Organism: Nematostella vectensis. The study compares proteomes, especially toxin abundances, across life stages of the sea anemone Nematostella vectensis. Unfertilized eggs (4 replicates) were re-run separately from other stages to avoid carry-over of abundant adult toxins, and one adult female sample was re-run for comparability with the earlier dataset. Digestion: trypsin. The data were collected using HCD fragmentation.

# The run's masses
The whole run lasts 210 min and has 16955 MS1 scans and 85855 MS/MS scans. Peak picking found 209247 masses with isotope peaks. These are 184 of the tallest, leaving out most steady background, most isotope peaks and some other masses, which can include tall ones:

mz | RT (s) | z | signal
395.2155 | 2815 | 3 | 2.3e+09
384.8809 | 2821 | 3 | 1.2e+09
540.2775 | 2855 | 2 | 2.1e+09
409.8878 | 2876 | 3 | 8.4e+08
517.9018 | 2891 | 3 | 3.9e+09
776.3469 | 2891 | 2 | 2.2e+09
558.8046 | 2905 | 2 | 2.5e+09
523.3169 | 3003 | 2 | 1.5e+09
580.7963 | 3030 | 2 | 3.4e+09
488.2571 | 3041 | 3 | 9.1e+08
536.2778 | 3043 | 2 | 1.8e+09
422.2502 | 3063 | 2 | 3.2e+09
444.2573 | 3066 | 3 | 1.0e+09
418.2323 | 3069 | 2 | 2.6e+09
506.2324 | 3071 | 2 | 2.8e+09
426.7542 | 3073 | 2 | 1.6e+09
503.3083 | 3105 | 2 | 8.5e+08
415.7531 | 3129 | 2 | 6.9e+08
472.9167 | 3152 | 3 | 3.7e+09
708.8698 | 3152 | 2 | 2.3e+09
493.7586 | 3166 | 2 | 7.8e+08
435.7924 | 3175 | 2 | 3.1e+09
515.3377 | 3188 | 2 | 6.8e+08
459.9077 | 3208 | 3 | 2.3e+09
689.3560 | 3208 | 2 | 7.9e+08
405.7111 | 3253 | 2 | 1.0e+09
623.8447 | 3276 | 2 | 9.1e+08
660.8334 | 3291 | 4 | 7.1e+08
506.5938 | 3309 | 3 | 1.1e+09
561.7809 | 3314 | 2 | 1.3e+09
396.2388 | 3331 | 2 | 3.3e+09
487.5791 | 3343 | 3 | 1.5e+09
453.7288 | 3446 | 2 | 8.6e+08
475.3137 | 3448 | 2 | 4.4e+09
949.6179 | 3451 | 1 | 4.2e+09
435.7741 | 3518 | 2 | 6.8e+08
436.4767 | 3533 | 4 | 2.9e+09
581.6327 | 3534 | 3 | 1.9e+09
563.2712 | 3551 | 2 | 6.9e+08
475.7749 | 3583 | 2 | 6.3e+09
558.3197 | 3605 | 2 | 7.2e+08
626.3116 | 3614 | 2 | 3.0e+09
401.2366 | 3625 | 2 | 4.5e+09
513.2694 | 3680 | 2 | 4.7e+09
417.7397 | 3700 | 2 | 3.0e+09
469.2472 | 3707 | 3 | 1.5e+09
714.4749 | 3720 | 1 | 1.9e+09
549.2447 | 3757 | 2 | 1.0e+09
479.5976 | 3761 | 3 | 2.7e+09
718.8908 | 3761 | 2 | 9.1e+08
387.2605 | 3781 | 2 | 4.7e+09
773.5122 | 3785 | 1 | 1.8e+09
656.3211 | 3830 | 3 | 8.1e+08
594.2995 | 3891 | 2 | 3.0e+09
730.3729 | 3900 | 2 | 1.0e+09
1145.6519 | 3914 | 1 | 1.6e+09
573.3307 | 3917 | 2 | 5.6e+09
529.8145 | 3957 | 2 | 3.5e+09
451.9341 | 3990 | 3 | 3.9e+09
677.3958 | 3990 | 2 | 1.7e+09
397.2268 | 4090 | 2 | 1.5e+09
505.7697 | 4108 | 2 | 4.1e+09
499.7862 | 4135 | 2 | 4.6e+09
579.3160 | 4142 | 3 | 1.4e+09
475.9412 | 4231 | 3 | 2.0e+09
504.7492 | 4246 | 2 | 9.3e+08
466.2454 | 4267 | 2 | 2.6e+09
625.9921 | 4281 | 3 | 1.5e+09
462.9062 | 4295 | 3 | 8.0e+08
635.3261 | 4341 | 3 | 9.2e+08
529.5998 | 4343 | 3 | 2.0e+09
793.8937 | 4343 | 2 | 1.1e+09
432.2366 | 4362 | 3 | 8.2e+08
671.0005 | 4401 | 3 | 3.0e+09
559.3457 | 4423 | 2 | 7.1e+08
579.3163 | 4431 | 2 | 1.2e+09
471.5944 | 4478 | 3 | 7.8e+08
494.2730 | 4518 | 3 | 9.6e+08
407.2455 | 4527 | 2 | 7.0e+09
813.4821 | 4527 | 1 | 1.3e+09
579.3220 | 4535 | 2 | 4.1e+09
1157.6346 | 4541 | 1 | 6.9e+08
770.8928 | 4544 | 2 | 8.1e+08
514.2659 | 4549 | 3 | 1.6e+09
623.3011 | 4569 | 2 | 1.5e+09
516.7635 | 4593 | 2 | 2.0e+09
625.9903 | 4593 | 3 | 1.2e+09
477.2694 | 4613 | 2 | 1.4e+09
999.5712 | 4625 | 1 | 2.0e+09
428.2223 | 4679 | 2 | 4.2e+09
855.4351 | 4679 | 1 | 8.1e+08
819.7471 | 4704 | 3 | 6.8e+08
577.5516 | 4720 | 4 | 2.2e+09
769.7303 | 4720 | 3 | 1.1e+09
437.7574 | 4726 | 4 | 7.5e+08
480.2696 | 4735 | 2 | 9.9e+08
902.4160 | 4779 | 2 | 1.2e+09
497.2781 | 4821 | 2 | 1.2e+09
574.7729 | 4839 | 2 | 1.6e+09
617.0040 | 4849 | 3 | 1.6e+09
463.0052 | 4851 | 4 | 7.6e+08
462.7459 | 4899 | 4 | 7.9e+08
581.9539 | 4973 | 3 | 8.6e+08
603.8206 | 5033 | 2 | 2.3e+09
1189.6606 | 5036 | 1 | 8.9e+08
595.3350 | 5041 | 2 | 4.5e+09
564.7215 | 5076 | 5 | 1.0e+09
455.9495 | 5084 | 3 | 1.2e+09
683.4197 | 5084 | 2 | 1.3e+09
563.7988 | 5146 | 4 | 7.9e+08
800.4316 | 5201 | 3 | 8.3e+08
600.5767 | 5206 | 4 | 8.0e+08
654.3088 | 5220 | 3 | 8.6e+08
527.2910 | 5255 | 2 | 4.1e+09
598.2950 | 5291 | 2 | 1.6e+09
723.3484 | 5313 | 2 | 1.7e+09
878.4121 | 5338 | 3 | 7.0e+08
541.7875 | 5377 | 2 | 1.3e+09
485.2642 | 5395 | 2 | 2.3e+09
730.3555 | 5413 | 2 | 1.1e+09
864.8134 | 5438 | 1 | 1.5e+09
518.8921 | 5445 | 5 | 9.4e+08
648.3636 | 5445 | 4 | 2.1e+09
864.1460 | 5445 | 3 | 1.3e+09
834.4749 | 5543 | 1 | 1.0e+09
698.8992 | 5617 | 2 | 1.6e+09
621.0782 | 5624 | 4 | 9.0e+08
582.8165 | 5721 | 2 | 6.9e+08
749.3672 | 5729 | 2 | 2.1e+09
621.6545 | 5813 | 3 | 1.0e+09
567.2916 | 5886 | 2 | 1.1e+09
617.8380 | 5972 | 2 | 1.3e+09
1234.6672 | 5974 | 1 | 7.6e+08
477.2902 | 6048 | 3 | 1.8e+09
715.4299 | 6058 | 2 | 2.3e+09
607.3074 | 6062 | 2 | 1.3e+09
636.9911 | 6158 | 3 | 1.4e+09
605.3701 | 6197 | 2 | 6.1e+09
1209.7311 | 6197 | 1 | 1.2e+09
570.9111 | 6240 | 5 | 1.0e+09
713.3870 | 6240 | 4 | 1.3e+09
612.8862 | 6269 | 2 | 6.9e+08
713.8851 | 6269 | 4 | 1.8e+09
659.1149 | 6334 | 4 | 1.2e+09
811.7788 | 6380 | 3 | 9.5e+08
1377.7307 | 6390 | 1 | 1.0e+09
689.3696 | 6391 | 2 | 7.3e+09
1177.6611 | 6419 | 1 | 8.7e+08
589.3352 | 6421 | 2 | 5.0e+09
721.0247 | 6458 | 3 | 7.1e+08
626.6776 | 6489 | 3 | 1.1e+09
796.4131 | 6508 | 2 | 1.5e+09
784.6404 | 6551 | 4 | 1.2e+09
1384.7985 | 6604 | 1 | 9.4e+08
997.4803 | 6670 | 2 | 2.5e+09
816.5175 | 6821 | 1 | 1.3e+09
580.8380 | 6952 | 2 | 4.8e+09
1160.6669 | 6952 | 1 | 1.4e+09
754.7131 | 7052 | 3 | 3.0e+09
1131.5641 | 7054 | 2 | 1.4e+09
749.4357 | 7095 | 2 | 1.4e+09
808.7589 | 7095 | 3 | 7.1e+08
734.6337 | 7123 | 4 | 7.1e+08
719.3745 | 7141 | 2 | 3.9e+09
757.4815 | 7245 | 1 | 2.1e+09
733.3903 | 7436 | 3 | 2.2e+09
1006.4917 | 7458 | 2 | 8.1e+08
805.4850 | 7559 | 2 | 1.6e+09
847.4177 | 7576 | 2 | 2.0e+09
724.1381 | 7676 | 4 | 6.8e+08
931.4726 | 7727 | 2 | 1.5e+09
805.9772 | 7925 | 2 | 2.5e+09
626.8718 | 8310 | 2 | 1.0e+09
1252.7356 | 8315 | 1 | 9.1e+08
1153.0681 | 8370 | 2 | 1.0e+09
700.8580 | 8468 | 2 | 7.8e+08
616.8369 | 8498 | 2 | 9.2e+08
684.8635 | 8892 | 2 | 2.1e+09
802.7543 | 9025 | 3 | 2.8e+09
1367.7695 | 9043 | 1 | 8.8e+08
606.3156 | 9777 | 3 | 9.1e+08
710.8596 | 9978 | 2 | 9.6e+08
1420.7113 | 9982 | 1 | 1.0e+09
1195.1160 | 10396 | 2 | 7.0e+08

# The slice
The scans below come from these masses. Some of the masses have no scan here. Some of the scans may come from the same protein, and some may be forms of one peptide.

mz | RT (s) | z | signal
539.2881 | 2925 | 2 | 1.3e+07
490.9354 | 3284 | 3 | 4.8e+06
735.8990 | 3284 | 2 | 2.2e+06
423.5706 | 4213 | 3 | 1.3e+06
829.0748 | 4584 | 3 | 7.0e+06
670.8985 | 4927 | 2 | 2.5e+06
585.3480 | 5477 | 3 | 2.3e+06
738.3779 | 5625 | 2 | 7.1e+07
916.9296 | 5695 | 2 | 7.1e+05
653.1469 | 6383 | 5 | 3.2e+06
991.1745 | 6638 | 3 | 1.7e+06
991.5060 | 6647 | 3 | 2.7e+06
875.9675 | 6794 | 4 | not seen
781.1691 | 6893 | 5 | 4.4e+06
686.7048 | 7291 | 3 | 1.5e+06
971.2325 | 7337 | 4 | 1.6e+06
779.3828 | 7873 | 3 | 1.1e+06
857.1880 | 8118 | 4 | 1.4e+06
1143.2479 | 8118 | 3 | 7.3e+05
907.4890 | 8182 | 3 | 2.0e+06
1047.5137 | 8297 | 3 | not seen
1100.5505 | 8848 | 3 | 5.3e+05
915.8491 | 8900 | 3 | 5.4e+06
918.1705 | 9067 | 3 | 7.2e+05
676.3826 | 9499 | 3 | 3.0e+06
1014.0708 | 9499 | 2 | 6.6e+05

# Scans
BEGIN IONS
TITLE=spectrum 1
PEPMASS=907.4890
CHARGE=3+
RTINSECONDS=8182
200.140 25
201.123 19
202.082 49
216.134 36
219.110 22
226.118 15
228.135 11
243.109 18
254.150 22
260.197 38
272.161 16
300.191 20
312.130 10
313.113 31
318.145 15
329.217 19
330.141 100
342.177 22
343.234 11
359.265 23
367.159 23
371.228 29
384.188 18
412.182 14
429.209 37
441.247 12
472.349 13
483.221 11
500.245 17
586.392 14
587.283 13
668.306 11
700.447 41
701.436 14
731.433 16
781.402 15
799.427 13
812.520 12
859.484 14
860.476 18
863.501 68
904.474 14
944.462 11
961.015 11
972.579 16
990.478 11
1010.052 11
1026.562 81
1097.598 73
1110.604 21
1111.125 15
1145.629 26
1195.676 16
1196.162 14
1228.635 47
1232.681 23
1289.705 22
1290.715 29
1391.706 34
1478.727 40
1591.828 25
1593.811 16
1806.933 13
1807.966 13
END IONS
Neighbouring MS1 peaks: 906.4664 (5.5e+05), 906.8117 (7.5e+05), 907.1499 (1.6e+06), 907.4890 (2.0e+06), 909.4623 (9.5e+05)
Interpretation: no peptide assigned

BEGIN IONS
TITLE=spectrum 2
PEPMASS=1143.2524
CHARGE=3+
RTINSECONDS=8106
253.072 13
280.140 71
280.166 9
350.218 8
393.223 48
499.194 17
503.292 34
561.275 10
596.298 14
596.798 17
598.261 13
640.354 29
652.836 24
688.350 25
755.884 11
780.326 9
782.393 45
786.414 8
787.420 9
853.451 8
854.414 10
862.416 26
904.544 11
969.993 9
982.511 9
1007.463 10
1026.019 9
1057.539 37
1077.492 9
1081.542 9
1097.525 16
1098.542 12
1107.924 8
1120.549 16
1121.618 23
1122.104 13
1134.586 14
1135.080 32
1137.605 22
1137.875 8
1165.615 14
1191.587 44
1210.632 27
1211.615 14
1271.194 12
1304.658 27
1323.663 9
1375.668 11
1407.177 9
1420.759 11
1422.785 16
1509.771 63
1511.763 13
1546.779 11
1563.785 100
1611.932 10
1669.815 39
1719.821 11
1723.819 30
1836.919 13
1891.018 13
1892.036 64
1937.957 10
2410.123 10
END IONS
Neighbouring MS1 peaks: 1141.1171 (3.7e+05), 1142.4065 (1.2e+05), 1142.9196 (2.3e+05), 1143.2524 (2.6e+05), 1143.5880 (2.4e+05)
Interpretation: KNDQMYNLLAIALTLC[+57.0215]PQQLDENVHSQLR at M+2 - 0.99
Assignments: 503.292 is y4, 596.298 is b10 2+, 596.798 is y10-H2O 2+, 640.354 is y5, 652.836 is b11 2+, 688.350 is b12 2+, 780.326 is b6, 782.393 is y13 2+, 786.414 is b14-H2O 2+, 853.451 is y7, 862.416 is y14 2+, 982.511 is y8, 1007.463 is b8, 1026.019 is y17 2+, 1097.525 is y9, 1120.549 is b9, 1191.587 is b10, 1210.632 is y10, 1304.658 is b11, 1546.779 is y13-NH3, 1563.785 is y13, 1723.819 is y14, 1836.919 is y15, 1937.957 is y16

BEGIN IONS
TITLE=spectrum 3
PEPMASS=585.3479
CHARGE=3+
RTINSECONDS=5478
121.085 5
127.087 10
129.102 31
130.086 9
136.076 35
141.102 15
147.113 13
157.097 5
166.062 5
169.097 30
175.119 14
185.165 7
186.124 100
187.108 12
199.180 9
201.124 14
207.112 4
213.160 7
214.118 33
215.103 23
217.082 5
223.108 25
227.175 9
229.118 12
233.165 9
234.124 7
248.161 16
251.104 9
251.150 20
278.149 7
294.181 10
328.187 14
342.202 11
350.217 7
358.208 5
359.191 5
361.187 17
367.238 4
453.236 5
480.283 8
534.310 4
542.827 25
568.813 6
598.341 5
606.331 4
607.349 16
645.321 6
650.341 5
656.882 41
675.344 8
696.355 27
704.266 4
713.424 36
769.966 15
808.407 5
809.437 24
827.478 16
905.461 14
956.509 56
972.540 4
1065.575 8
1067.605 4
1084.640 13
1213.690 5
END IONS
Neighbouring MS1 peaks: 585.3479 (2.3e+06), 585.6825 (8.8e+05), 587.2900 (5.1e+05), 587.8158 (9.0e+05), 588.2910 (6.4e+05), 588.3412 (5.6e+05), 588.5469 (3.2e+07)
Interpretation: VDILVEPLRQTLQTK at M+1 - 0.99
Assignments: 129.102 is y1-H2O, 130.086 is y1-NH3, 147.113 is y1, 187.108 is a2, 215.103 is b2, 248.161 is y2, 328.187 is b3, 342.202 is internal-DIL, 358.208 is y3-H2O, 359.191 is y3-NH3, 534.310 is y9-NH3 2+, 542.827 is y9 2+, 598.341 is y10-H2O 2+, 607.349 is y10 2+, 656.882 is y11 2+, 713.424 is y12 2+, 769.966 is y13 2+, 827.478 is y14 2+, 1084.640 is y9, 1213.690 is y10

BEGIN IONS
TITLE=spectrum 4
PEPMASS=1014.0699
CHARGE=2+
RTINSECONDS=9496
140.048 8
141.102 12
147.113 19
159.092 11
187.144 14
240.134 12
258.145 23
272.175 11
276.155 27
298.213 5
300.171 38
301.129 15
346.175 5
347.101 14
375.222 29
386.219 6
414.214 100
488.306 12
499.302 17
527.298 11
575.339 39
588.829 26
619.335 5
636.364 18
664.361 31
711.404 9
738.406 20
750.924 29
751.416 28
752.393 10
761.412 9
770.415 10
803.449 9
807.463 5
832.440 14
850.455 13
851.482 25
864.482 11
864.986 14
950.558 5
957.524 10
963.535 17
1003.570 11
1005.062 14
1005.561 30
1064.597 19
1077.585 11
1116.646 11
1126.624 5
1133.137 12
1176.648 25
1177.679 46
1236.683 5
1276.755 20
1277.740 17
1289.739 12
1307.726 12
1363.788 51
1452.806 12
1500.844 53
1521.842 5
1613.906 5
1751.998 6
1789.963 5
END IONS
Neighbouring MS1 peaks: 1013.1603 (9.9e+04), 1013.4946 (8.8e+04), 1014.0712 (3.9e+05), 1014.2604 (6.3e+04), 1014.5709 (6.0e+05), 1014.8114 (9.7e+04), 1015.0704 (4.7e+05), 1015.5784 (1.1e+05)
Interpretation: IWNIHSVLNVLYSLVEK - 0.99
Assignments: 147.113 is y1, 159.092 is Imm-W, 258.145 is y2-H2O, 272.175 is a2, 276.155 is y2, 300.171 is b2, 301.129 is internal-WN, 375.222 is y3, 386.219 is a3, 414.214 is b3, 488.306 is y4, 499.302 is a4, 527.298 is b4, 575.339 is y5, 588.829 is b10 2+, 636.364 is b11-H2O 2+, 664.361 is b5, 738.406 is y6, 750.924 is y13 2+, 761.412 is b13-H2O 2+, 770.415 is b13 2+, 807.463 is y14 2+, 832.440 is b7-H2O, 850.455 is b7, 851.482 is y7, 864.482 is y15 2+, 864.986 is y15 2+ isotope, 950.558 is y8, 957.524 is y16 2+, 963.535 is b8, 1005.062 is p-H2O 2+, 1005.561 is p-NH3 2+, 1064.597 is y9, 1077.585 is b9, 1176.648 is b10, 1177.679 is y10, 1276.755 is y11, 1289.739 is b11, 1363.788 is y12, 1452.806 is b12, 1500.844 is y13, 1521.842 is b13-H2O, 1613.906 is y14, 1751.998 is b15

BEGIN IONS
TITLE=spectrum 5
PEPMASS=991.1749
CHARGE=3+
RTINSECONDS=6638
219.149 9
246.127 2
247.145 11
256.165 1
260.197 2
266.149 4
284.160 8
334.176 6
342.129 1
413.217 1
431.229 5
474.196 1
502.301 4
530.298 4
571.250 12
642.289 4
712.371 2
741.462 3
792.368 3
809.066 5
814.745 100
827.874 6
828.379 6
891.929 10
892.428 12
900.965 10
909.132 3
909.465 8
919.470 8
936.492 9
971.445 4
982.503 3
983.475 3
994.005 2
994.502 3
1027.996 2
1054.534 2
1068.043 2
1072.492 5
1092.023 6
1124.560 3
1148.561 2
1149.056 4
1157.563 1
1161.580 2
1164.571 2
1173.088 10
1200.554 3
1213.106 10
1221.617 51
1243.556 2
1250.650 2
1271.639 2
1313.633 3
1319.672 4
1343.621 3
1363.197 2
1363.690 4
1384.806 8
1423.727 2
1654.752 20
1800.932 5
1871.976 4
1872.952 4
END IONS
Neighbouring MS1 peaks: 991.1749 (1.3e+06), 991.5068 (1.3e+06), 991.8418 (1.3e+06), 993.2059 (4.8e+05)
Interpretation: FVSPVPPNFDAPPANYNREPFNLQLK - 0.90
Assignments: 219.149 is a2, 247.145 is b2, 260.197 is y2, 266.149 is internal-APP, 284.160 is internal-VSP, 334.176 is b3, 413.217 is b4-H2O, 431.229 is b4, 474.196 is internal-PNFD, 502.301 is a5, 530.298 is b5, 571.250 is internal-PPNFD, 642.289 is internal-PPNFDA, 900.965 is y15 2+, 909.132 is y24 3+, 909.465 is y24 3+ isotope, 936.492 is y16 2+, 994.005 is y17 2+, 994.502 is y17 2+ isotope, 1124.560 is y19 2+, 1164.571 is y20-NH3 2+, 1173.088 is y20 2+, 1213.106 is y21-NH3 2+, 1221.617 is y21 2+, 1319.672 is y23 2+, 1363.197 is y24 2+, 1363.690 is y24 2+ isotope, 1800.932 is y15, 1871.976 is y16

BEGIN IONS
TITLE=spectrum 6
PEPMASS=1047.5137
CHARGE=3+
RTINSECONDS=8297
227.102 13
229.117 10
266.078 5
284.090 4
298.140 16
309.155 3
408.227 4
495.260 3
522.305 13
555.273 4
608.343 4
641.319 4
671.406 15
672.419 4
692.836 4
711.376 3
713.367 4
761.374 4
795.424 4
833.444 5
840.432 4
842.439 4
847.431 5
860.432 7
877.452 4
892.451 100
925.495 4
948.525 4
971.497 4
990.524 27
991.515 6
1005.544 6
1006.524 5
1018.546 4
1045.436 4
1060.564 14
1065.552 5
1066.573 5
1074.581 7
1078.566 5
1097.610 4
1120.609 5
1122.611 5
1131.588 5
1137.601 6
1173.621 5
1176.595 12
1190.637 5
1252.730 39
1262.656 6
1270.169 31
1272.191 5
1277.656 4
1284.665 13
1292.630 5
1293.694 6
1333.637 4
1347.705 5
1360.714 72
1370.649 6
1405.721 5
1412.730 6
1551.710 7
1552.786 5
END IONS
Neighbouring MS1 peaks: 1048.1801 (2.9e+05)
Interpretation: FVANGQFIPVGATWVEMDGNIPSGESFIR at M+2 - 0.40; else FVAN[+0.9840]GQFIPVGATWVEMDGNIPSGESFIR at M+1 - 0.15
Deamidation and a 13C precursor both add about 1 Da.
Assignments for the leading candidate: 522.305 is y4, 860.432 is b8-NH3, 877.452 is b8, 892.451 is y8, 1005.544 is y9, 1176.595 is y11, 1284.665 is b13-H2O, 1551.710 is y14

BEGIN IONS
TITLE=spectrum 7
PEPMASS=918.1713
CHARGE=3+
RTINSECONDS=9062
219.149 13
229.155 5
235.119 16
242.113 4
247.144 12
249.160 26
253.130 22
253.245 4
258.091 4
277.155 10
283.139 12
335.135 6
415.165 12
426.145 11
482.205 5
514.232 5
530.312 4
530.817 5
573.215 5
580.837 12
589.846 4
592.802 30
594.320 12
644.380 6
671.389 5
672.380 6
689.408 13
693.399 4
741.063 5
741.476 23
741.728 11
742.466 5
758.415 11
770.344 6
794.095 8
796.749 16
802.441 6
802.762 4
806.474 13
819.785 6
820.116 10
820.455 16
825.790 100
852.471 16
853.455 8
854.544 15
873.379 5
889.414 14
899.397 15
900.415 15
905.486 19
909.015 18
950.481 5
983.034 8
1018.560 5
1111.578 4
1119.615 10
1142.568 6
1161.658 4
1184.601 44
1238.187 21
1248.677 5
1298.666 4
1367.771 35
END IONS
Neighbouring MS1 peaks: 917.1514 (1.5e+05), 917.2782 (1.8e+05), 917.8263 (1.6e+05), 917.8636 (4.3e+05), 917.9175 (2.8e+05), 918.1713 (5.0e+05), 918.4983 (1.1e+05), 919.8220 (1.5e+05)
Interpretation: YLPPATQVVLLSATLPHEILEMTSK at M+1 - 0.60
Assignments: 249.160 is a2, 277.155 is b2, 592.802 is y10 2+, 825.790 is y23 3+, 852.471 is b8-H2O, 853.455 is b8-NH3, 950.481 is y8, 1184.601 is y10, 1238.187 is y23 2+

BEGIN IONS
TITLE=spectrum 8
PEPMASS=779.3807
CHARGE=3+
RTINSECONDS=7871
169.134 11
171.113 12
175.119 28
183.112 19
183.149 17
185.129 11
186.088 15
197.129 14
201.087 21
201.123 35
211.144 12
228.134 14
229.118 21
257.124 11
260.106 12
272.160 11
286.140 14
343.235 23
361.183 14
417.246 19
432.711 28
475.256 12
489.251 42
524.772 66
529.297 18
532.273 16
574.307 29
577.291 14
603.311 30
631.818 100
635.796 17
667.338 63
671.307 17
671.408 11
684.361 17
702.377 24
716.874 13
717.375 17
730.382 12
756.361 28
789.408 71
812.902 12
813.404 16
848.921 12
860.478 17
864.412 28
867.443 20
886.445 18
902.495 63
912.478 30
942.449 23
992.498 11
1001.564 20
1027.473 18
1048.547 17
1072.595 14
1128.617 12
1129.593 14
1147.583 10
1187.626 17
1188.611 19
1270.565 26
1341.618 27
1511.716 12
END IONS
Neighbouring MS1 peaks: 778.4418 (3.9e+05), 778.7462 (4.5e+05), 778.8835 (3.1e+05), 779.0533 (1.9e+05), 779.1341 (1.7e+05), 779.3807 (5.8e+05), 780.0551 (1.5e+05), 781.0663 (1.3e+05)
Interpretation: MRPLWLDFEN[+0.9840]FDELGEPVK - 0.40; else MRPLWLDFENFDELGEPVK at M+1 - 0.10
Deamidation and a 13C precursor both add about 1 Da.
Assignments for the leading candidate: 343.235 is y3, 529.297 is y5, 667.338 is b5-NH3, 684.361 is b5, 886.445 is y8, 912.478 is b7, 1188.611 is b9

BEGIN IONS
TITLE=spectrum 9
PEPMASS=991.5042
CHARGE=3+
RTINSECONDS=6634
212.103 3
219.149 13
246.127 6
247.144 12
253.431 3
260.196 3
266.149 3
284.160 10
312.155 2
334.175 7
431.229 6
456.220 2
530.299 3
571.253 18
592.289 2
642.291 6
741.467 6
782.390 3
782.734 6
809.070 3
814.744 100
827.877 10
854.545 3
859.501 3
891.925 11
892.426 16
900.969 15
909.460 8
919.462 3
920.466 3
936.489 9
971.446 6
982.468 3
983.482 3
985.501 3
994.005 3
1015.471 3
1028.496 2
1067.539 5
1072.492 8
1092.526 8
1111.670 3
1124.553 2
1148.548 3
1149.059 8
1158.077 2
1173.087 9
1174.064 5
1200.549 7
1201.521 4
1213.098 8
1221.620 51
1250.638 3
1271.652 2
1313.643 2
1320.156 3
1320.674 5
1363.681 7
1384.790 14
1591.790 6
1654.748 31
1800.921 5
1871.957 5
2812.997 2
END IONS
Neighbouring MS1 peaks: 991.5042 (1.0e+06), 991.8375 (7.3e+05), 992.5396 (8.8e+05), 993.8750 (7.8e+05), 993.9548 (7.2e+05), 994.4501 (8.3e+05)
Interpretation: FVSPVPPNFDAPPANYNREPFNLQLK at M+1 - 0.70
Assignments: 219.149 is a2, 247.144 is b2, 260.196 is y2, 266.149 is internal-APP, 284.160 is internal-VSP, 334.175 is b3, 431.229 is b4, 456.220 is internal-PPNF, 530.299 is b5, 571.253 is internal-PPNFD, 859.501 is y7, 900.969 is y15 2+, 936.489 is y16 2+, 983.482 is b18-H2O 2+, 985.501 is b9, 994.005 is y17 2+, 1067.539 is y18 2+, 1124.553 is y19 2+, 1173.087 is y20 2+, 1213.098 is y21-NH3 2+, 1221.620 is y21 2+, 1250.638 is b12-H2O, 1800.921 is y15, 1871.957 is y16

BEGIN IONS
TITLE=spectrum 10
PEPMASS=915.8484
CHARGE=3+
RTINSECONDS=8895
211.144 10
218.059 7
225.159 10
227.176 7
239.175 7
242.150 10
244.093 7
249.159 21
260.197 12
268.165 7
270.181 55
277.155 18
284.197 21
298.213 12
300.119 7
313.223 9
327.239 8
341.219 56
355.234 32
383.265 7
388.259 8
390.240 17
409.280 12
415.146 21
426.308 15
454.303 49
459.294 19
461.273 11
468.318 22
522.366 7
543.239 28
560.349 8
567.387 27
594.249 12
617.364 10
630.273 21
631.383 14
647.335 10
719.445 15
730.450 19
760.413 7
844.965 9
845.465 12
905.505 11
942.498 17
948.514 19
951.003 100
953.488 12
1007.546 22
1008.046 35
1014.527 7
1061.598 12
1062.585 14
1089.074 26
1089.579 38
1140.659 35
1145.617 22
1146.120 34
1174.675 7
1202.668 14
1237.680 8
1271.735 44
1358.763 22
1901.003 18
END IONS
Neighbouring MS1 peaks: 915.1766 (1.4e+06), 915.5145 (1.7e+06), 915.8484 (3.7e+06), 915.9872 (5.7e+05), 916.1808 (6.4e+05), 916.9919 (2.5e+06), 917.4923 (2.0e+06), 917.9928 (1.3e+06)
Interpretation: AVVALLYIPDSDKSPLLNDFLAQIK at M+2 - 0.99
Assignments: 211.144 is internal-IP, 227.176 is internal-LL, 242.150 is internal-QI, 249.159 is internal-LY-CO, 260.197 is y2, 270.181 is b3, 277.155 is internal-LY, 284.197 is internal-VAL, 298.213 is internal-ALL, 300.119 is internal-PDS, 313.223 is a4, 341.219 is b4, 383.265 is internal-VVAL, 388.259 is y3, 390.240 is internal-LLY, 415.146 is internal-PDSD, 426.308 is a5, 454.303 is b5, 459.294 is y4, 461.273 is internal-ALLY, 543.239 is internal-PDSDK, 567.387 is b6, 630.273 is internal-PDSDKS, 719.445 is y6, 730.450 is b7, 844.965 is y15 2+, 845.465 is y15 2+ isotope, 942.498 is y17-NH3 2+, 948.514 is y8, 951.003 is y17 2+, 1007.546 is y18 2+, 1008.046 is y18 2+ isotope, 1061.598 is y9, 1089.074 is y19 2+, 1089.579 is y19 2+ isotope, 1145.617 is y20 2+, 1146.120 is y20 2+ isotope, 1174.675 is y10, 1237.680 is y22 2+, 1271.735 is y11, 1358.763 is y12, 1901.003 is y17

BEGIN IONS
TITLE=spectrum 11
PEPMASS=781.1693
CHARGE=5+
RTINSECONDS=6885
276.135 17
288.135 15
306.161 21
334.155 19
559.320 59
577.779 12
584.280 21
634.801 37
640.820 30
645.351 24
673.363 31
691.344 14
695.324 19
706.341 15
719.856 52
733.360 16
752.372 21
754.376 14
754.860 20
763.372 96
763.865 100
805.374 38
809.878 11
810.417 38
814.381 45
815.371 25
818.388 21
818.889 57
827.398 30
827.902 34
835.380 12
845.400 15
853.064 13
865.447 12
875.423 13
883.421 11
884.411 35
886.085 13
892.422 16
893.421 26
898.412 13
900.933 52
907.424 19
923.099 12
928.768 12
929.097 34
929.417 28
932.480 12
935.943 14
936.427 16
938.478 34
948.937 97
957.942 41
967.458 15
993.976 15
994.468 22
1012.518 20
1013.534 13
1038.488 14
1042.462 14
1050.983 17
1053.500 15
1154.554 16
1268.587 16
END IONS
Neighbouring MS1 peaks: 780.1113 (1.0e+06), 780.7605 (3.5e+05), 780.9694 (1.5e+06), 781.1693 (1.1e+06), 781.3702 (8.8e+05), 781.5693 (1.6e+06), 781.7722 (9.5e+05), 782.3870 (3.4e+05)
Interpretation: DIANRYPHAELMDTWTWFQSGINTDGAHNPVTSR at M+1 - 0.99
Assignments: 276.135 is internal-FQ, 288.135 is internal-TW, 306.161 is internal-WF-CO, 334.155 is internal-WF, 559.320 is y5, 577.779 is y11 2+, 584.280 is b10 2+, 634.801 is y12 2+, 640.820 is b11 2+, 673.363 is y6, 691.344 is y13 2+, 706.341 is b12 2+, 719.856 is y14 2+, 733.360 is b6, 754.860 is b13-H2O 2+, 763.372 is y15 2+, 763.865 is b13 2+, 805.374 is b14-H2O 2+, 810.417 is y7, 814.381 is b14 2+, 818.388 is y16-H2O 2+, 818.889 is y16-NH3 2+, 827.398 is y16 2+, 827.902 is y16 2+ isotope, 892.422 is y17-NH3 2+, 898.412 is b15-H2O 2+, 900.933 is y17 2+, 907.424 is b15 2+, 938.478 is y9, 948.937 is b16-H2O 2+, 957.942 is b16 2+, 993.976 is y18 2+, 1042.462 is b17-NH3 2+, 1050.983 is b17 2+, 1053.500 is y10, 1154.554 is y11, 1268.587 is y12

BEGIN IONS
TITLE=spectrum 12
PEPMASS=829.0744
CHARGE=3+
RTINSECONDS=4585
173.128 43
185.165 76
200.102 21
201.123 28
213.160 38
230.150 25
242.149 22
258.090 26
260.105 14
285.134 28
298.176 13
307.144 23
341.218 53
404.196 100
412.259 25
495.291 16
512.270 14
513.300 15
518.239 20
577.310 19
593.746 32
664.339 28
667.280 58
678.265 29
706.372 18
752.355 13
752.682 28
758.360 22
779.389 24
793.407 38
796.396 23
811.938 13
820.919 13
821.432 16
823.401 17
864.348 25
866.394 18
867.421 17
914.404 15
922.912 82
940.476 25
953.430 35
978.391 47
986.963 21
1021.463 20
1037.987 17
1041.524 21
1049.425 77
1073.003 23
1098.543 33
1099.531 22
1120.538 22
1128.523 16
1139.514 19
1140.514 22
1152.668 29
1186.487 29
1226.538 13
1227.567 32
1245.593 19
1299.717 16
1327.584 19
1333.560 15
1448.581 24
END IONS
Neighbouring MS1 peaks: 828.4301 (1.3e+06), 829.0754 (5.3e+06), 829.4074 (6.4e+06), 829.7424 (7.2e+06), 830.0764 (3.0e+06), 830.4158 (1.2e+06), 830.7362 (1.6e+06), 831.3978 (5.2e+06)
Interpretation: VLQATKPTVVDFHANWC[+57.0215]NPC[+57.0215]K - 0.99
Assignments: 173.128 is internal-TV-CO, 185.165 is a2, 200.102 is internal-QA, 201.123 is internal-TV, 213.160 is b2, 230.150 is internal-TK, 242.149 is internal-LQ, 258.090 is internal-PC[+57.0215], 285.134 is internal-FH, 298.176 is internal-PTV, 307.144 is y2, 341.218 is b3, 404.196 is y3, 412.259 is b4, 495.291 is b5-H2O, 512.270 is internal-PTVVD, 513.300 is b5, 518.239 is y4, 593.746 is y9 2+, 667.280 is y10 2+, 678.265 is y5, 758.360 is y19 3+, 823.401 is p-NH3 3+, 864.348 is y6, 914.404 is y15-NH3 2+, 922.912 is y15 2+, 978.391 is y7, 986.963 is y16 2+, 1041.524 is b18 2+, 1049.425 is y8, 1073.003 is y18 2+, 1128.523 is y19-NH3 2+, 1152.668 is b11, 1186.487 is y9, 1299.717 is b12, 1333.560 is y10, 1448.581 is y11

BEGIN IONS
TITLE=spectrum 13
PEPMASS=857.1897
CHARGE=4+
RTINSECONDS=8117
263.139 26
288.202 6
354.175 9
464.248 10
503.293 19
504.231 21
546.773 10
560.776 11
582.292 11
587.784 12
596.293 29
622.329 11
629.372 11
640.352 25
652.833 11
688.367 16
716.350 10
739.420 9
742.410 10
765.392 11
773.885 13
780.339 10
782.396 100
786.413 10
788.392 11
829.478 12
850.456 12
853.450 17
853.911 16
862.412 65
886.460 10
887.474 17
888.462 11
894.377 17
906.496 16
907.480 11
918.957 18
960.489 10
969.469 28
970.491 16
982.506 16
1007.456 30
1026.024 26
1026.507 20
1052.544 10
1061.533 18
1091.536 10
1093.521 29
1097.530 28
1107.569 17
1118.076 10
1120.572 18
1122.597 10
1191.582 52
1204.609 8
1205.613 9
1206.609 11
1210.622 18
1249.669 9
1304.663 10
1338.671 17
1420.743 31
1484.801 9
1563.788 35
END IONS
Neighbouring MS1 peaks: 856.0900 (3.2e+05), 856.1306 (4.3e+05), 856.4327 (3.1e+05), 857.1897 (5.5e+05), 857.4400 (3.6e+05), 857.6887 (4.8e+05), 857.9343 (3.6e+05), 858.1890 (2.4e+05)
Interpretation: KNDQMYNLLAIALTLC[+57.0215]PQQLDENVHSQLR - 0.99
Assignments: 288.202 is y2, 354.175 is internal-PQQ, 503.293 is y4, 504.231 is b8 2+, 560.776 is b9 2+, 587.784 is b10-NH3 2+, 596.293 is b10 2+, 640.352 is y5, 652.833 is b11 2+, 739.420 is y6, 773.885 is y13-NH3 2+, 780.339 is b6, 782.396 is y13 2+, 786.413 is b14-H2O 2+, 862.412 is y14 2+, 894.377 is b7, 918.957 is y15 2+, 969.469 is y16 2+, 982.506 is y8, 1007.456 is b8, 1026.024 is y17 2+, 1052.544 is y18-H2O 2+, 1061.533 is y18 2+, 1097.530 is y9, 1118.076 is y19 2+, 1191.582 is b10, 1210.622 is y10, 1304.663 is b11, 1338.671 is y11, 1563.788 is y13

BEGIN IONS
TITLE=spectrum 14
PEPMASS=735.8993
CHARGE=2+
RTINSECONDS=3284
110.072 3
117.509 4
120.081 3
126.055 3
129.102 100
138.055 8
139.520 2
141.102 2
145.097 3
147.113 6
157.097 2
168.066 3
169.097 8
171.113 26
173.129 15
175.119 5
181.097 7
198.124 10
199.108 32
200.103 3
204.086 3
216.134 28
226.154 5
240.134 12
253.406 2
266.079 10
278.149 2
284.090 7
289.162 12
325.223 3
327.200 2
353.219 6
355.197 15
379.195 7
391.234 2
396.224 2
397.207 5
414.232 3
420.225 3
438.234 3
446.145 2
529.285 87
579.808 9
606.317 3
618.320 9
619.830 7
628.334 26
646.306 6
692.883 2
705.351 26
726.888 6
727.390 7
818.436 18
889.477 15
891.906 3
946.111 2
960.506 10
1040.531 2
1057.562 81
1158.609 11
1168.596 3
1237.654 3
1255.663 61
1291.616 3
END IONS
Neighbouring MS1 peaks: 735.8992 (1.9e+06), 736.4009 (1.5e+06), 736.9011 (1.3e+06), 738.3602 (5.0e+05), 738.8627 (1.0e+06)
Interpretation: SKPTPAALSSLENR - 0.99
Assignments: 141.102 is internal-PA-CO, 169.097 is internal-PA, 175.119 is y1, 198.124 is b2-H2O, 199.108 is b2-NH3, 216.134 is b2, 226.154 is internal-KP, 240.134 is internal-PAA, 289.162 is y2, 327.200 is internal-KPT, 353.219 is internal-PAAL, 396.224 is b4-H2O, 397.207 is b4-NH3, 414.232 is b4, 438.234 is internal-PTPAA, 529.285 is y10 2+, 579.808 is y11 2+, 618.320 is y5, 628.334 is y12 2+, 705.351 is y6, 726.888 is p-H2O 2+, 727.390 is p-NH3 2+, 818.436 is y7, 889.477 is y8, 960.506 is y9, 1040.531 is y10-NH3, 1057.562 is y10, 1158.609 is y11, 1237.654 is y12-H2O, 1255.663 is y12

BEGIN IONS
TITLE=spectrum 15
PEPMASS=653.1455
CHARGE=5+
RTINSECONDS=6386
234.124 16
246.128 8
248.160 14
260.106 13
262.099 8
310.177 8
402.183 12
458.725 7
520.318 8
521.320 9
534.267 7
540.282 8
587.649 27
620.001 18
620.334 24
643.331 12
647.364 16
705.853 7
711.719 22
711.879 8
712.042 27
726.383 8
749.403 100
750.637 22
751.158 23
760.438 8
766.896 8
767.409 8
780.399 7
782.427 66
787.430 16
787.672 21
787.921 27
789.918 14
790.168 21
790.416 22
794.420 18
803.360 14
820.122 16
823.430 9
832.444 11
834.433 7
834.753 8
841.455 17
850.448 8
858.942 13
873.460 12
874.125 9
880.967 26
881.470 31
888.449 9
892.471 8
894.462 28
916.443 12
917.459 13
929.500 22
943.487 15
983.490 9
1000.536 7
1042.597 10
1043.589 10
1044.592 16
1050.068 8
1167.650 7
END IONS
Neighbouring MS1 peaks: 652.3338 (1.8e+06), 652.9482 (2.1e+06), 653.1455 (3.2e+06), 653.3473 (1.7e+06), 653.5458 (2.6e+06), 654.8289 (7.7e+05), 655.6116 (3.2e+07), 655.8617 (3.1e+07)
Interpretation: NFRPQC[+57.0215]LVLSGRPAERPDLMYIASQLTK at M+1 - 0.90
Assignments: 234.124 is a2, 248.160 is y2, 402.183 is b6 2+, 458.725 is b7 2+, 643.331 is b5, 647.364 is y6, 711.719 is y19 3+, 749.403 is y20 3+, 782.427 is y21 3+, 789.918 is b14-H2O 2+, 790.416 is b14-NH3 2+, 803.360 is b6, 820.122 is y22 3+, 834.433 is b21 3+, 873.460 is y23 3+, 888.449 is a7, 916.443 is b7, 1000.536 is y26 3+, 1167.650 is y10

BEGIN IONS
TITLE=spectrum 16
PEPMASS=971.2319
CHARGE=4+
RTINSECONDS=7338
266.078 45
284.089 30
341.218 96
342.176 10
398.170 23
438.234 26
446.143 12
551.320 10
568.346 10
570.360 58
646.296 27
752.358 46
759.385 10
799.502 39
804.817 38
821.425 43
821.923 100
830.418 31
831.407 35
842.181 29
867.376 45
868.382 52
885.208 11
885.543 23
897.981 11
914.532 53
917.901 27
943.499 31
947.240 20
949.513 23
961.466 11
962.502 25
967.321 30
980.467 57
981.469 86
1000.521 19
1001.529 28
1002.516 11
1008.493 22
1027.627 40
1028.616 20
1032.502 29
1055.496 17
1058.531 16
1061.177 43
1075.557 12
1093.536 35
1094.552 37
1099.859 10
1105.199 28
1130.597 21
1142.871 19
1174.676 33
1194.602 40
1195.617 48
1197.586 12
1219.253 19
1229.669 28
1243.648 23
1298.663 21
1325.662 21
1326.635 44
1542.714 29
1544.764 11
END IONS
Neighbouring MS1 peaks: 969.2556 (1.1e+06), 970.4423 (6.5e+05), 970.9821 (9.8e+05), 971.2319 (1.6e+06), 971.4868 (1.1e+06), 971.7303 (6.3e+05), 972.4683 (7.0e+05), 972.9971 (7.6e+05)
Interpretation: LLNLNMSGDDNDQETAKQVLEDDFFIDTKPNVLK at M+2 - 0.85
Assignments: 341.218 is b3, 342.176 is internal-NLN, 551.320 is b5-NH3, 568.346 is b5, 570.360 is y5, 799.502 is y7, 914.532 is y8, 1002.516 is y17-NH3 2+, 1061.177 is y28 3+, 1142.871 is y30 3+, 1174.676 is y10

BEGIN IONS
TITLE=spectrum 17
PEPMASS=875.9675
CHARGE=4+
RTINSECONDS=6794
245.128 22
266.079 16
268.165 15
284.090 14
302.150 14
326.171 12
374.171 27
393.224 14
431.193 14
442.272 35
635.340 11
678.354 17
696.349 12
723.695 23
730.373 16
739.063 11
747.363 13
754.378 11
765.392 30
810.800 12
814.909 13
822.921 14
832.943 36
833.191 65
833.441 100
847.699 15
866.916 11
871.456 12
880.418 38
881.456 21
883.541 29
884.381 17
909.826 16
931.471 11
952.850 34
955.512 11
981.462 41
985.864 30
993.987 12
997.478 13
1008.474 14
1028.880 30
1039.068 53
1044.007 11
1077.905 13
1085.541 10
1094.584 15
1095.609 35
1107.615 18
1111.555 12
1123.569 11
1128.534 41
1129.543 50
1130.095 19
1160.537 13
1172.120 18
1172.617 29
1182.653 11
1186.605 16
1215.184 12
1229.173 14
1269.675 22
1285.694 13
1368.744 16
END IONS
Interpretation: IGPFEVESALIEHPAVAEAAVVSSPDPVRGEVVK at M+2 - 0.90
Assignments: 268.165 is b3, 302.150 is internal-GPF, 374.171 is internal-PFE, 431.193 is internal-GPFE, 442.272 is y8 2+, 635.340 is y12 2+, 754.378 is b7-H2O, 832.943 is y32 4+, 833.191 is y32 4+ isotope, 833.441 is y32 4+ 2nd isotope, 883.541 is y8, 909.826 is y27 3+, 952.850 is y28 3+, 985.864 is y29 3+, 1028.880 is y30 3+, 1039.068 is y21 2+, 1077.905 is y31 3+, 1095.609 is y10, 1107.615 is y22 2+, 1172.120 is y23 2+, 1172.617 is y23 2+ isotope, 1182.653 is y11, 1269.675 is y12, 1368.744 is y13

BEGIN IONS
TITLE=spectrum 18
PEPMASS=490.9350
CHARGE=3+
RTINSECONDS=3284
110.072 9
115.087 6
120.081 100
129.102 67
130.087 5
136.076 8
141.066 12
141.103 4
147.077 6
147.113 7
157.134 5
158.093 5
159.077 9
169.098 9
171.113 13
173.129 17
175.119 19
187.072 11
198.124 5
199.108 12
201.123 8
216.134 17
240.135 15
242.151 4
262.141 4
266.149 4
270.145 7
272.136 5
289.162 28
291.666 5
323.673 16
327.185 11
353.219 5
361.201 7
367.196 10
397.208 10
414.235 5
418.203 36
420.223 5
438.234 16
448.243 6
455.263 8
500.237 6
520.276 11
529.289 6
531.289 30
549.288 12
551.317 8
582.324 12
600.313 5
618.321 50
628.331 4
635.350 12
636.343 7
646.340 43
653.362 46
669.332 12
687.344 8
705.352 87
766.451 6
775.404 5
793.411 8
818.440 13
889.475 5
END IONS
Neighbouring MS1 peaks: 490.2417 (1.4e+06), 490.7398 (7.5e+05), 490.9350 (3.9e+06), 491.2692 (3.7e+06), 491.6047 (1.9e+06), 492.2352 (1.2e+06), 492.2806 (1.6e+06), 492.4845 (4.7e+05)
The same neutral mass as scan 14, in a different charge state and at about the same time. Recurring here: that scan's y1, y2, y5, y6, y7, y8, y10 2+ and y12 2+.
Interpretation: SKPTPAALSSLENR - 0.98
Assignments: 141.103 is internal-PA-CO, 158.093 is y1-NH3, 169.098 is internal-PA, 173.129 is internal-LS-CO, 175.119 is y1, 198.124 is b2-H2O, 199.108 is b2-NH3, 201.123 is internal-LS, 216.134 is b2, 240.135 is internal-PAA, 266.149 is y4 2+, 270.145 is internal-TPA, 272.136 is y2-NH3, 289.162 is y2, 291.666 is b6 2+, 327.185 is b7 2+, 353.219 is internal-PAAL, 367.196 is internal-PTPA, 397.208 is b4-NH3, 414.235 is b4, 418.203 is y3, 438.234 is internal-PTPAA, 520.276 is y10-H2O 2+, 529.289 is y10 2+, 531.289 is y4, 551.317 is internal-PTPAAL, 582.324 is b6, 600.313 is y5-H2O, 618.321 is y5, 628.331 is y12 2+, 635.350 is b7-H2O, 636.343 is b7-NH3, 653.362 is b7, 687.344 is y6-H2O, 705.352 is y6, 766.451 is b8, 818.440 is y7, 889.475 is y8

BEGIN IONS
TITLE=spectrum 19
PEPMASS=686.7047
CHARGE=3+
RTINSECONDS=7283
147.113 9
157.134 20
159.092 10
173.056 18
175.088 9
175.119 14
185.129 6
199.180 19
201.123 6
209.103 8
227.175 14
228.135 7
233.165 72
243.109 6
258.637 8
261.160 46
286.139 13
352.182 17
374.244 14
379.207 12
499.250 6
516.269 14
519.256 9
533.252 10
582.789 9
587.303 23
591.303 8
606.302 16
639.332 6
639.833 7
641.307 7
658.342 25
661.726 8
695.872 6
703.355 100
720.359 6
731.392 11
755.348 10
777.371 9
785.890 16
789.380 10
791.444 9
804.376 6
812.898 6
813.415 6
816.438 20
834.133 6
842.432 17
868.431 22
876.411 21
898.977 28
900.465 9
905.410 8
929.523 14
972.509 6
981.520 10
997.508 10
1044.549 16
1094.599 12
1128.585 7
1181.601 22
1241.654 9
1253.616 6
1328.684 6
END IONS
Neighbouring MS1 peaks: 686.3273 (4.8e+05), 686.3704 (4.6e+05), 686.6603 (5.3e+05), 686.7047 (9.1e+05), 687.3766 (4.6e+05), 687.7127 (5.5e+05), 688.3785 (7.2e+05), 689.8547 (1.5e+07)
Interpretation: LFLLNQFHDILPGTC[+57.0215]IR at M+1 - 0.99
Assignments: 175.119 is y1, 199.180 is internal-LL-CO, 227.175 is internal-LL, 228.135 is internal-LN, 233.165 is a2, 243.109 is internal-NQ, 261.160 is b2, 352.182 is y6 2+, 374.244 is b3, 582.789 is y10-NH3 2+, 591.303 is y10 2+, 606.302 is y5, 703.355 is y6, 720.359 is y12-NH3 2+, 777.371 is y13-NH3 2+, 785.890 is y13 2+, 816.438 is y7, 842.432 is y14 2+, 898.977 is y15 2+, 929.523 is y8, 972.509 is y16 2+, 1044.549 is y9, 1128.585 is b9, 1181.601 is y10, 1241.654 is b10, 1328.684 is y11

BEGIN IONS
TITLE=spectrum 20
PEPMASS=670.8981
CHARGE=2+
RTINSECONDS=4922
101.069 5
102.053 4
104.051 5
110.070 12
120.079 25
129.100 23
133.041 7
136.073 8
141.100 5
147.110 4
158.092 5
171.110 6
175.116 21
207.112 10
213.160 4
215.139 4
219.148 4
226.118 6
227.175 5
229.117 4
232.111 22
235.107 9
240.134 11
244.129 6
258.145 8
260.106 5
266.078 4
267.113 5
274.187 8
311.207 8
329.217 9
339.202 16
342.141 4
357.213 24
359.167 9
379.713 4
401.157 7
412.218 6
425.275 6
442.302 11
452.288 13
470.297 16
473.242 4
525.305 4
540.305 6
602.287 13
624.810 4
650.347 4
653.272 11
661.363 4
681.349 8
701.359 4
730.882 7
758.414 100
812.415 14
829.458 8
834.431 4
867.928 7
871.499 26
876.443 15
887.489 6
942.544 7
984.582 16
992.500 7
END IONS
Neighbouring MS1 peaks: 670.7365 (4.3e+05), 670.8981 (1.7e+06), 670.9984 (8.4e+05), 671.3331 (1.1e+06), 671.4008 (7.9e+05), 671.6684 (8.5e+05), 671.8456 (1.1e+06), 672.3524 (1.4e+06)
Interpretation: IGSVIIPGSTQLR - 0.99
Assignments: 101.069 is Imm-Q, 158.092 is y1-NH3, 171.110 is b2, 175.116 is y1, 213.160 is internal-VI, 226.118 is internal-GSV-H2O, 227.175 is internal-II, 240.134 is b3-H2O, 244.129 is internal-GSV, 258.145 is b3, 329.217 is a4, 339.202 is b4-H2O, 357.213 is b4, 379.713 is y7 2+, 442.302 is a5, 452.288 is b5-H2O, 470.297 is b5, 661.363 is y6, 758.414 is y7, 871.499 is y8, 984.582 is y9

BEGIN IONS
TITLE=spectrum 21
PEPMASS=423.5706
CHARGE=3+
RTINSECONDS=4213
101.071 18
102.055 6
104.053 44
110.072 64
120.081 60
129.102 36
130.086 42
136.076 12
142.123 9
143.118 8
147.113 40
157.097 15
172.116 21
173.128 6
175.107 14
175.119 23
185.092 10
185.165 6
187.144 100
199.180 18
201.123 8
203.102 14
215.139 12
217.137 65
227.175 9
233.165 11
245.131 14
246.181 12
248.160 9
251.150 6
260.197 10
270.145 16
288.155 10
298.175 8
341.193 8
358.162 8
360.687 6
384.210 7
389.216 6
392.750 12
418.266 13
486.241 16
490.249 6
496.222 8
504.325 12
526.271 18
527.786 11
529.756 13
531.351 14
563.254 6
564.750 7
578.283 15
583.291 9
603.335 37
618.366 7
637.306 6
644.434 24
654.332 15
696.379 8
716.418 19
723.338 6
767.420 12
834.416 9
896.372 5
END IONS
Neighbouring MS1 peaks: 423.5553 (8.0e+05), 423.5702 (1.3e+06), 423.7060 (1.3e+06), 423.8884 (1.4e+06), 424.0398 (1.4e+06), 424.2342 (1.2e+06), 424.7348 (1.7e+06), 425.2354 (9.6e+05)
Interpretation: TISSLLQHVDR - 0.99
Assignments: 101.071 is Imm-Q, 110.072 is Imm-H, 175.119 is y1, 187.144 is a2, 215.139 is b2, 270.145 is internal-ISS-H2O, 288.155 is internal-ISS, 384.210 is y6 2+, 389.216 is y3, 526.271 is y4, 527.786 is y9 2+, 637.306 is y5-NH3, 654.332 is y5, 767.420 is y6

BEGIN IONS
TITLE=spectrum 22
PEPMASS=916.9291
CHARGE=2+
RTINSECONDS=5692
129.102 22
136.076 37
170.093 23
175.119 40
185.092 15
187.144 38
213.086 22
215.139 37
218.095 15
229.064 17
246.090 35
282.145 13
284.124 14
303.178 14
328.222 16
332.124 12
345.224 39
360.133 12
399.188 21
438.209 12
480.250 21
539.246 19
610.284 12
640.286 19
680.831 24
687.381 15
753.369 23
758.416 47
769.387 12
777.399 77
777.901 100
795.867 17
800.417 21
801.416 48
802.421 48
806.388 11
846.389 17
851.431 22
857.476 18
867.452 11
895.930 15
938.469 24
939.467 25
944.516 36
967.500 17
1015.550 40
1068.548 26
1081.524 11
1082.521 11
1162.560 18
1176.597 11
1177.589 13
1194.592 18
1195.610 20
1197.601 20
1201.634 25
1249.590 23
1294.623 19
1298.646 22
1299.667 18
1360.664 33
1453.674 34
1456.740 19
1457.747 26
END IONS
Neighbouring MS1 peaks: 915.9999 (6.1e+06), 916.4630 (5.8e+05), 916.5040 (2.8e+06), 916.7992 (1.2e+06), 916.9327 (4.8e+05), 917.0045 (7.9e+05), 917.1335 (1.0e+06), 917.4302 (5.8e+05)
Interpretation: EGYGQTETTLLC[+57.0215]GTFR - 0.99
Assignments: 136.076 is Imm-Y, 175.119 is y1, 332.124 is b3-H2O, 480.250 is y4, 640.286 is y5, 753.369 is y6, 967.500 is y8, 1068.548 is y9, 1197.601 is y10, 1298.646 is y11

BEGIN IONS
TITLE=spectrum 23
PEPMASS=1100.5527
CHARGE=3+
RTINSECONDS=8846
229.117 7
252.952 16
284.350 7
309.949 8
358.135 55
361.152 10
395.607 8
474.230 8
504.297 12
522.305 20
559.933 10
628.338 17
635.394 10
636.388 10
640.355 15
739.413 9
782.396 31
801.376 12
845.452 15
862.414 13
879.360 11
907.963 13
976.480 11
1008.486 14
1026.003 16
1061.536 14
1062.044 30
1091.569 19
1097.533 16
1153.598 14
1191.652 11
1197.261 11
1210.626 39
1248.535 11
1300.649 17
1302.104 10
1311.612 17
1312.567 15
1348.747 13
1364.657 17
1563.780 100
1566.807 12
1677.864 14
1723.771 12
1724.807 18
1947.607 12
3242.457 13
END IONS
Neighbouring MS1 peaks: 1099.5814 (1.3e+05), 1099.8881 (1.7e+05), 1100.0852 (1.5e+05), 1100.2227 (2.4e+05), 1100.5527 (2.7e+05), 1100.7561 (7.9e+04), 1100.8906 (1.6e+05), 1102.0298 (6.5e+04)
Interpretation: NDQMYNLLAIALTLC[+57.0215]PQQLDENVHSQLR at M+2 - 0.90
Assignments: 229.117 is internal-LD, 358.135 is b3, 640.355 is y5, 739.413 is y6, 782.396 is y13 2+, 862.414 is y14 2+, 879.360 is b7, 1026.003 is y17 2+, 1061.536 is y18 2+, 1062.044 is y18 2+ isotope, 1097.533 is y9, 1153.598 is y20 2+, 1210.626 is y10, 1563.780 is y13

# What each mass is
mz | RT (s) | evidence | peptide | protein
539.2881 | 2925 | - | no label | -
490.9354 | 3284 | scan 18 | SKPTPAALSSLENR | rRNA-processing protein EFG1 (A7T1E9)
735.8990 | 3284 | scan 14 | SKPTPAALSSLENR | rRNA-processing protein EFG1 (A7T1E9)
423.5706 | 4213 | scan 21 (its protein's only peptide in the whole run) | TISSLLQHVDR | phosphatidylinositol 3-kinase (A7S2J3) (rests on one peptide)
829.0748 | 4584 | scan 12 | VLQATKPTVVDFHANWC[+57.0215]NPC[+57.0215]K | Thioredoxin domain-containing protein (A7REX0)
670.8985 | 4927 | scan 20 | IGSVIIPGSTQLR | medium-chain acyl-CoA ligase (A7RW67)
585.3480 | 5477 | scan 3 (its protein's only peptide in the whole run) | VDILVEPLRQTLQTK at M+1 | TATA-binding protein interacting (TIP20) domain-containing protein (A7SR98) (rests on one peptide)
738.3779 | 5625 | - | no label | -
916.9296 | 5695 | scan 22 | EGYGQTETTLLC[+57.0215]GTFR | medium-chain acyl-CoA ligase (A7RW67)
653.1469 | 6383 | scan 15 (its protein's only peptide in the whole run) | NFRPQC[+57.0215]LVLSGRPAERPDLMYIASQLTK at M+1 | Solute carrier family 12 member 2 (A7RG55) (rests on one peptide)
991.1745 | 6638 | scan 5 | FVSPVPPNFDAPPANYNREPFNLQLK | v1g169424
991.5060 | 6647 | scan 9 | FVSPVPPNFDAPPANYNREPFNLQLK at M+1 (uncertain) | v1g169424, if the peptide is right
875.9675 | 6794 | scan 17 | IGPFEVESALIEHPAVAEAAVVSSPDPVRGEVVK at M+2 | medium-chain acyl-CoA ligase (A7RW67)
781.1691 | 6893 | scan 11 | DIANRYPHAELMDTWTWFQSGINTDGAHNPVTSR at M+1 | Creatinase (A7S5W0)
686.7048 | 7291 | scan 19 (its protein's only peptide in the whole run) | LFLLNQFHDILPGTC[+57.0215]IR at M+1 | Alpha-mannosidase 2C1 (A7SSJ0) (rests on one peptide)
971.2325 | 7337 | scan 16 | LLNLNMSGDDNDQETAKQVLEDDFFIDTKPNVLK at M+2 | rRNA-processing protein EFG1 (A7T1E9)
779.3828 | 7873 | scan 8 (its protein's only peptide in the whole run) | MRPLWLDFEN[+0.9840]FDELGEPVK (only a guess) | phosphatidylinositol 3-kinase (A7S2J3), if the peptide is right (rests on one peptide)
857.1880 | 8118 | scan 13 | KNDQMYNLLAIALTLC[+57.0215]PQQLDENVHSQLR | v1g169424
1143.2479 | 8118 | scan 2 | KNDQMYNLLAIALTLC[+57.0215]PQQLDENVHSQLR at M+2 | v1g169424
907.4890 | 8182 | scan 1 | no label | -
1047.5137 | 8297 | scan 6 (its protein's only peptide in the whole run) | FVANGQFIPVGATWVEMDGNIPSGESFIR at M+2 (only a guess) | Alpha-mannosidase 2C1 (A7SSJ0), if the peptide is right (rests on one peptide)
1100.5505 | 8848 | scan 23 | NDQMYNLLAIALTLC[+57.0215]PQQLDENVHSQLR at M+2 | v1g169424
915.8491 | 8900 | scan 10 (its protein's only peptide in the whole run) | AVVALLYIPDSDKSPLLNDFLAQIK at M+2 | TATA-binding protein interacting (TIP20) domain-containing protein (A7SR98) (rests on one peptide)
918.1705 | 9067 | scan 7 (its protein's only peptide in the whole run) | YLPPATQVVLLSATLPHEILEMTSK at M+1 (uncertain) | RNA helicase (A7RIU5), if the peptide is right (rests on one peptide)
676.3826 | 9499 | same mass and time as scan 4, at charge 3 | IWNIHSVLNVLYSLVEK | v1g169424
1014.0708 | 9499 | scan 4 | IWNIHSVLNVLYSLVEK | v1g169424

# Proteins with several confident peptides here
- Scans 2, 4, 5, 13 and 23: 4 peptides of Eukaryotic translation initiation factor 3 subunit L (v1g169424, A7SDW5). These scans cover residues 186-202, 328-356 and 385-410 of its 525 residues. Scan 9 may belong here too.
- Scans 3 and 10: 2 peptides of TATA-binding protein interacting (TIP20) domain-containing protein (NEMVEDRAFT_v1g128612, A7SR98). These scans cover residues 1-15 and 38-62 of its 86 residues.
- Scans 14, 16 and 18: 2 peptides of rRNA-processing protein EFG1 (NEMVEDRAFT_v1g248502, A7T1E9). These scans cover residues 268-301 and 319-332 of its 366 residues.
- Scans 17, 20 and 22: 3 peptides of medium-chain acyl-CoA ligase (NEMVEDRAFT_v1g182669, A7RW67). These scans cover residues 20-32, 251-266 and 365-398 of its 410 residues.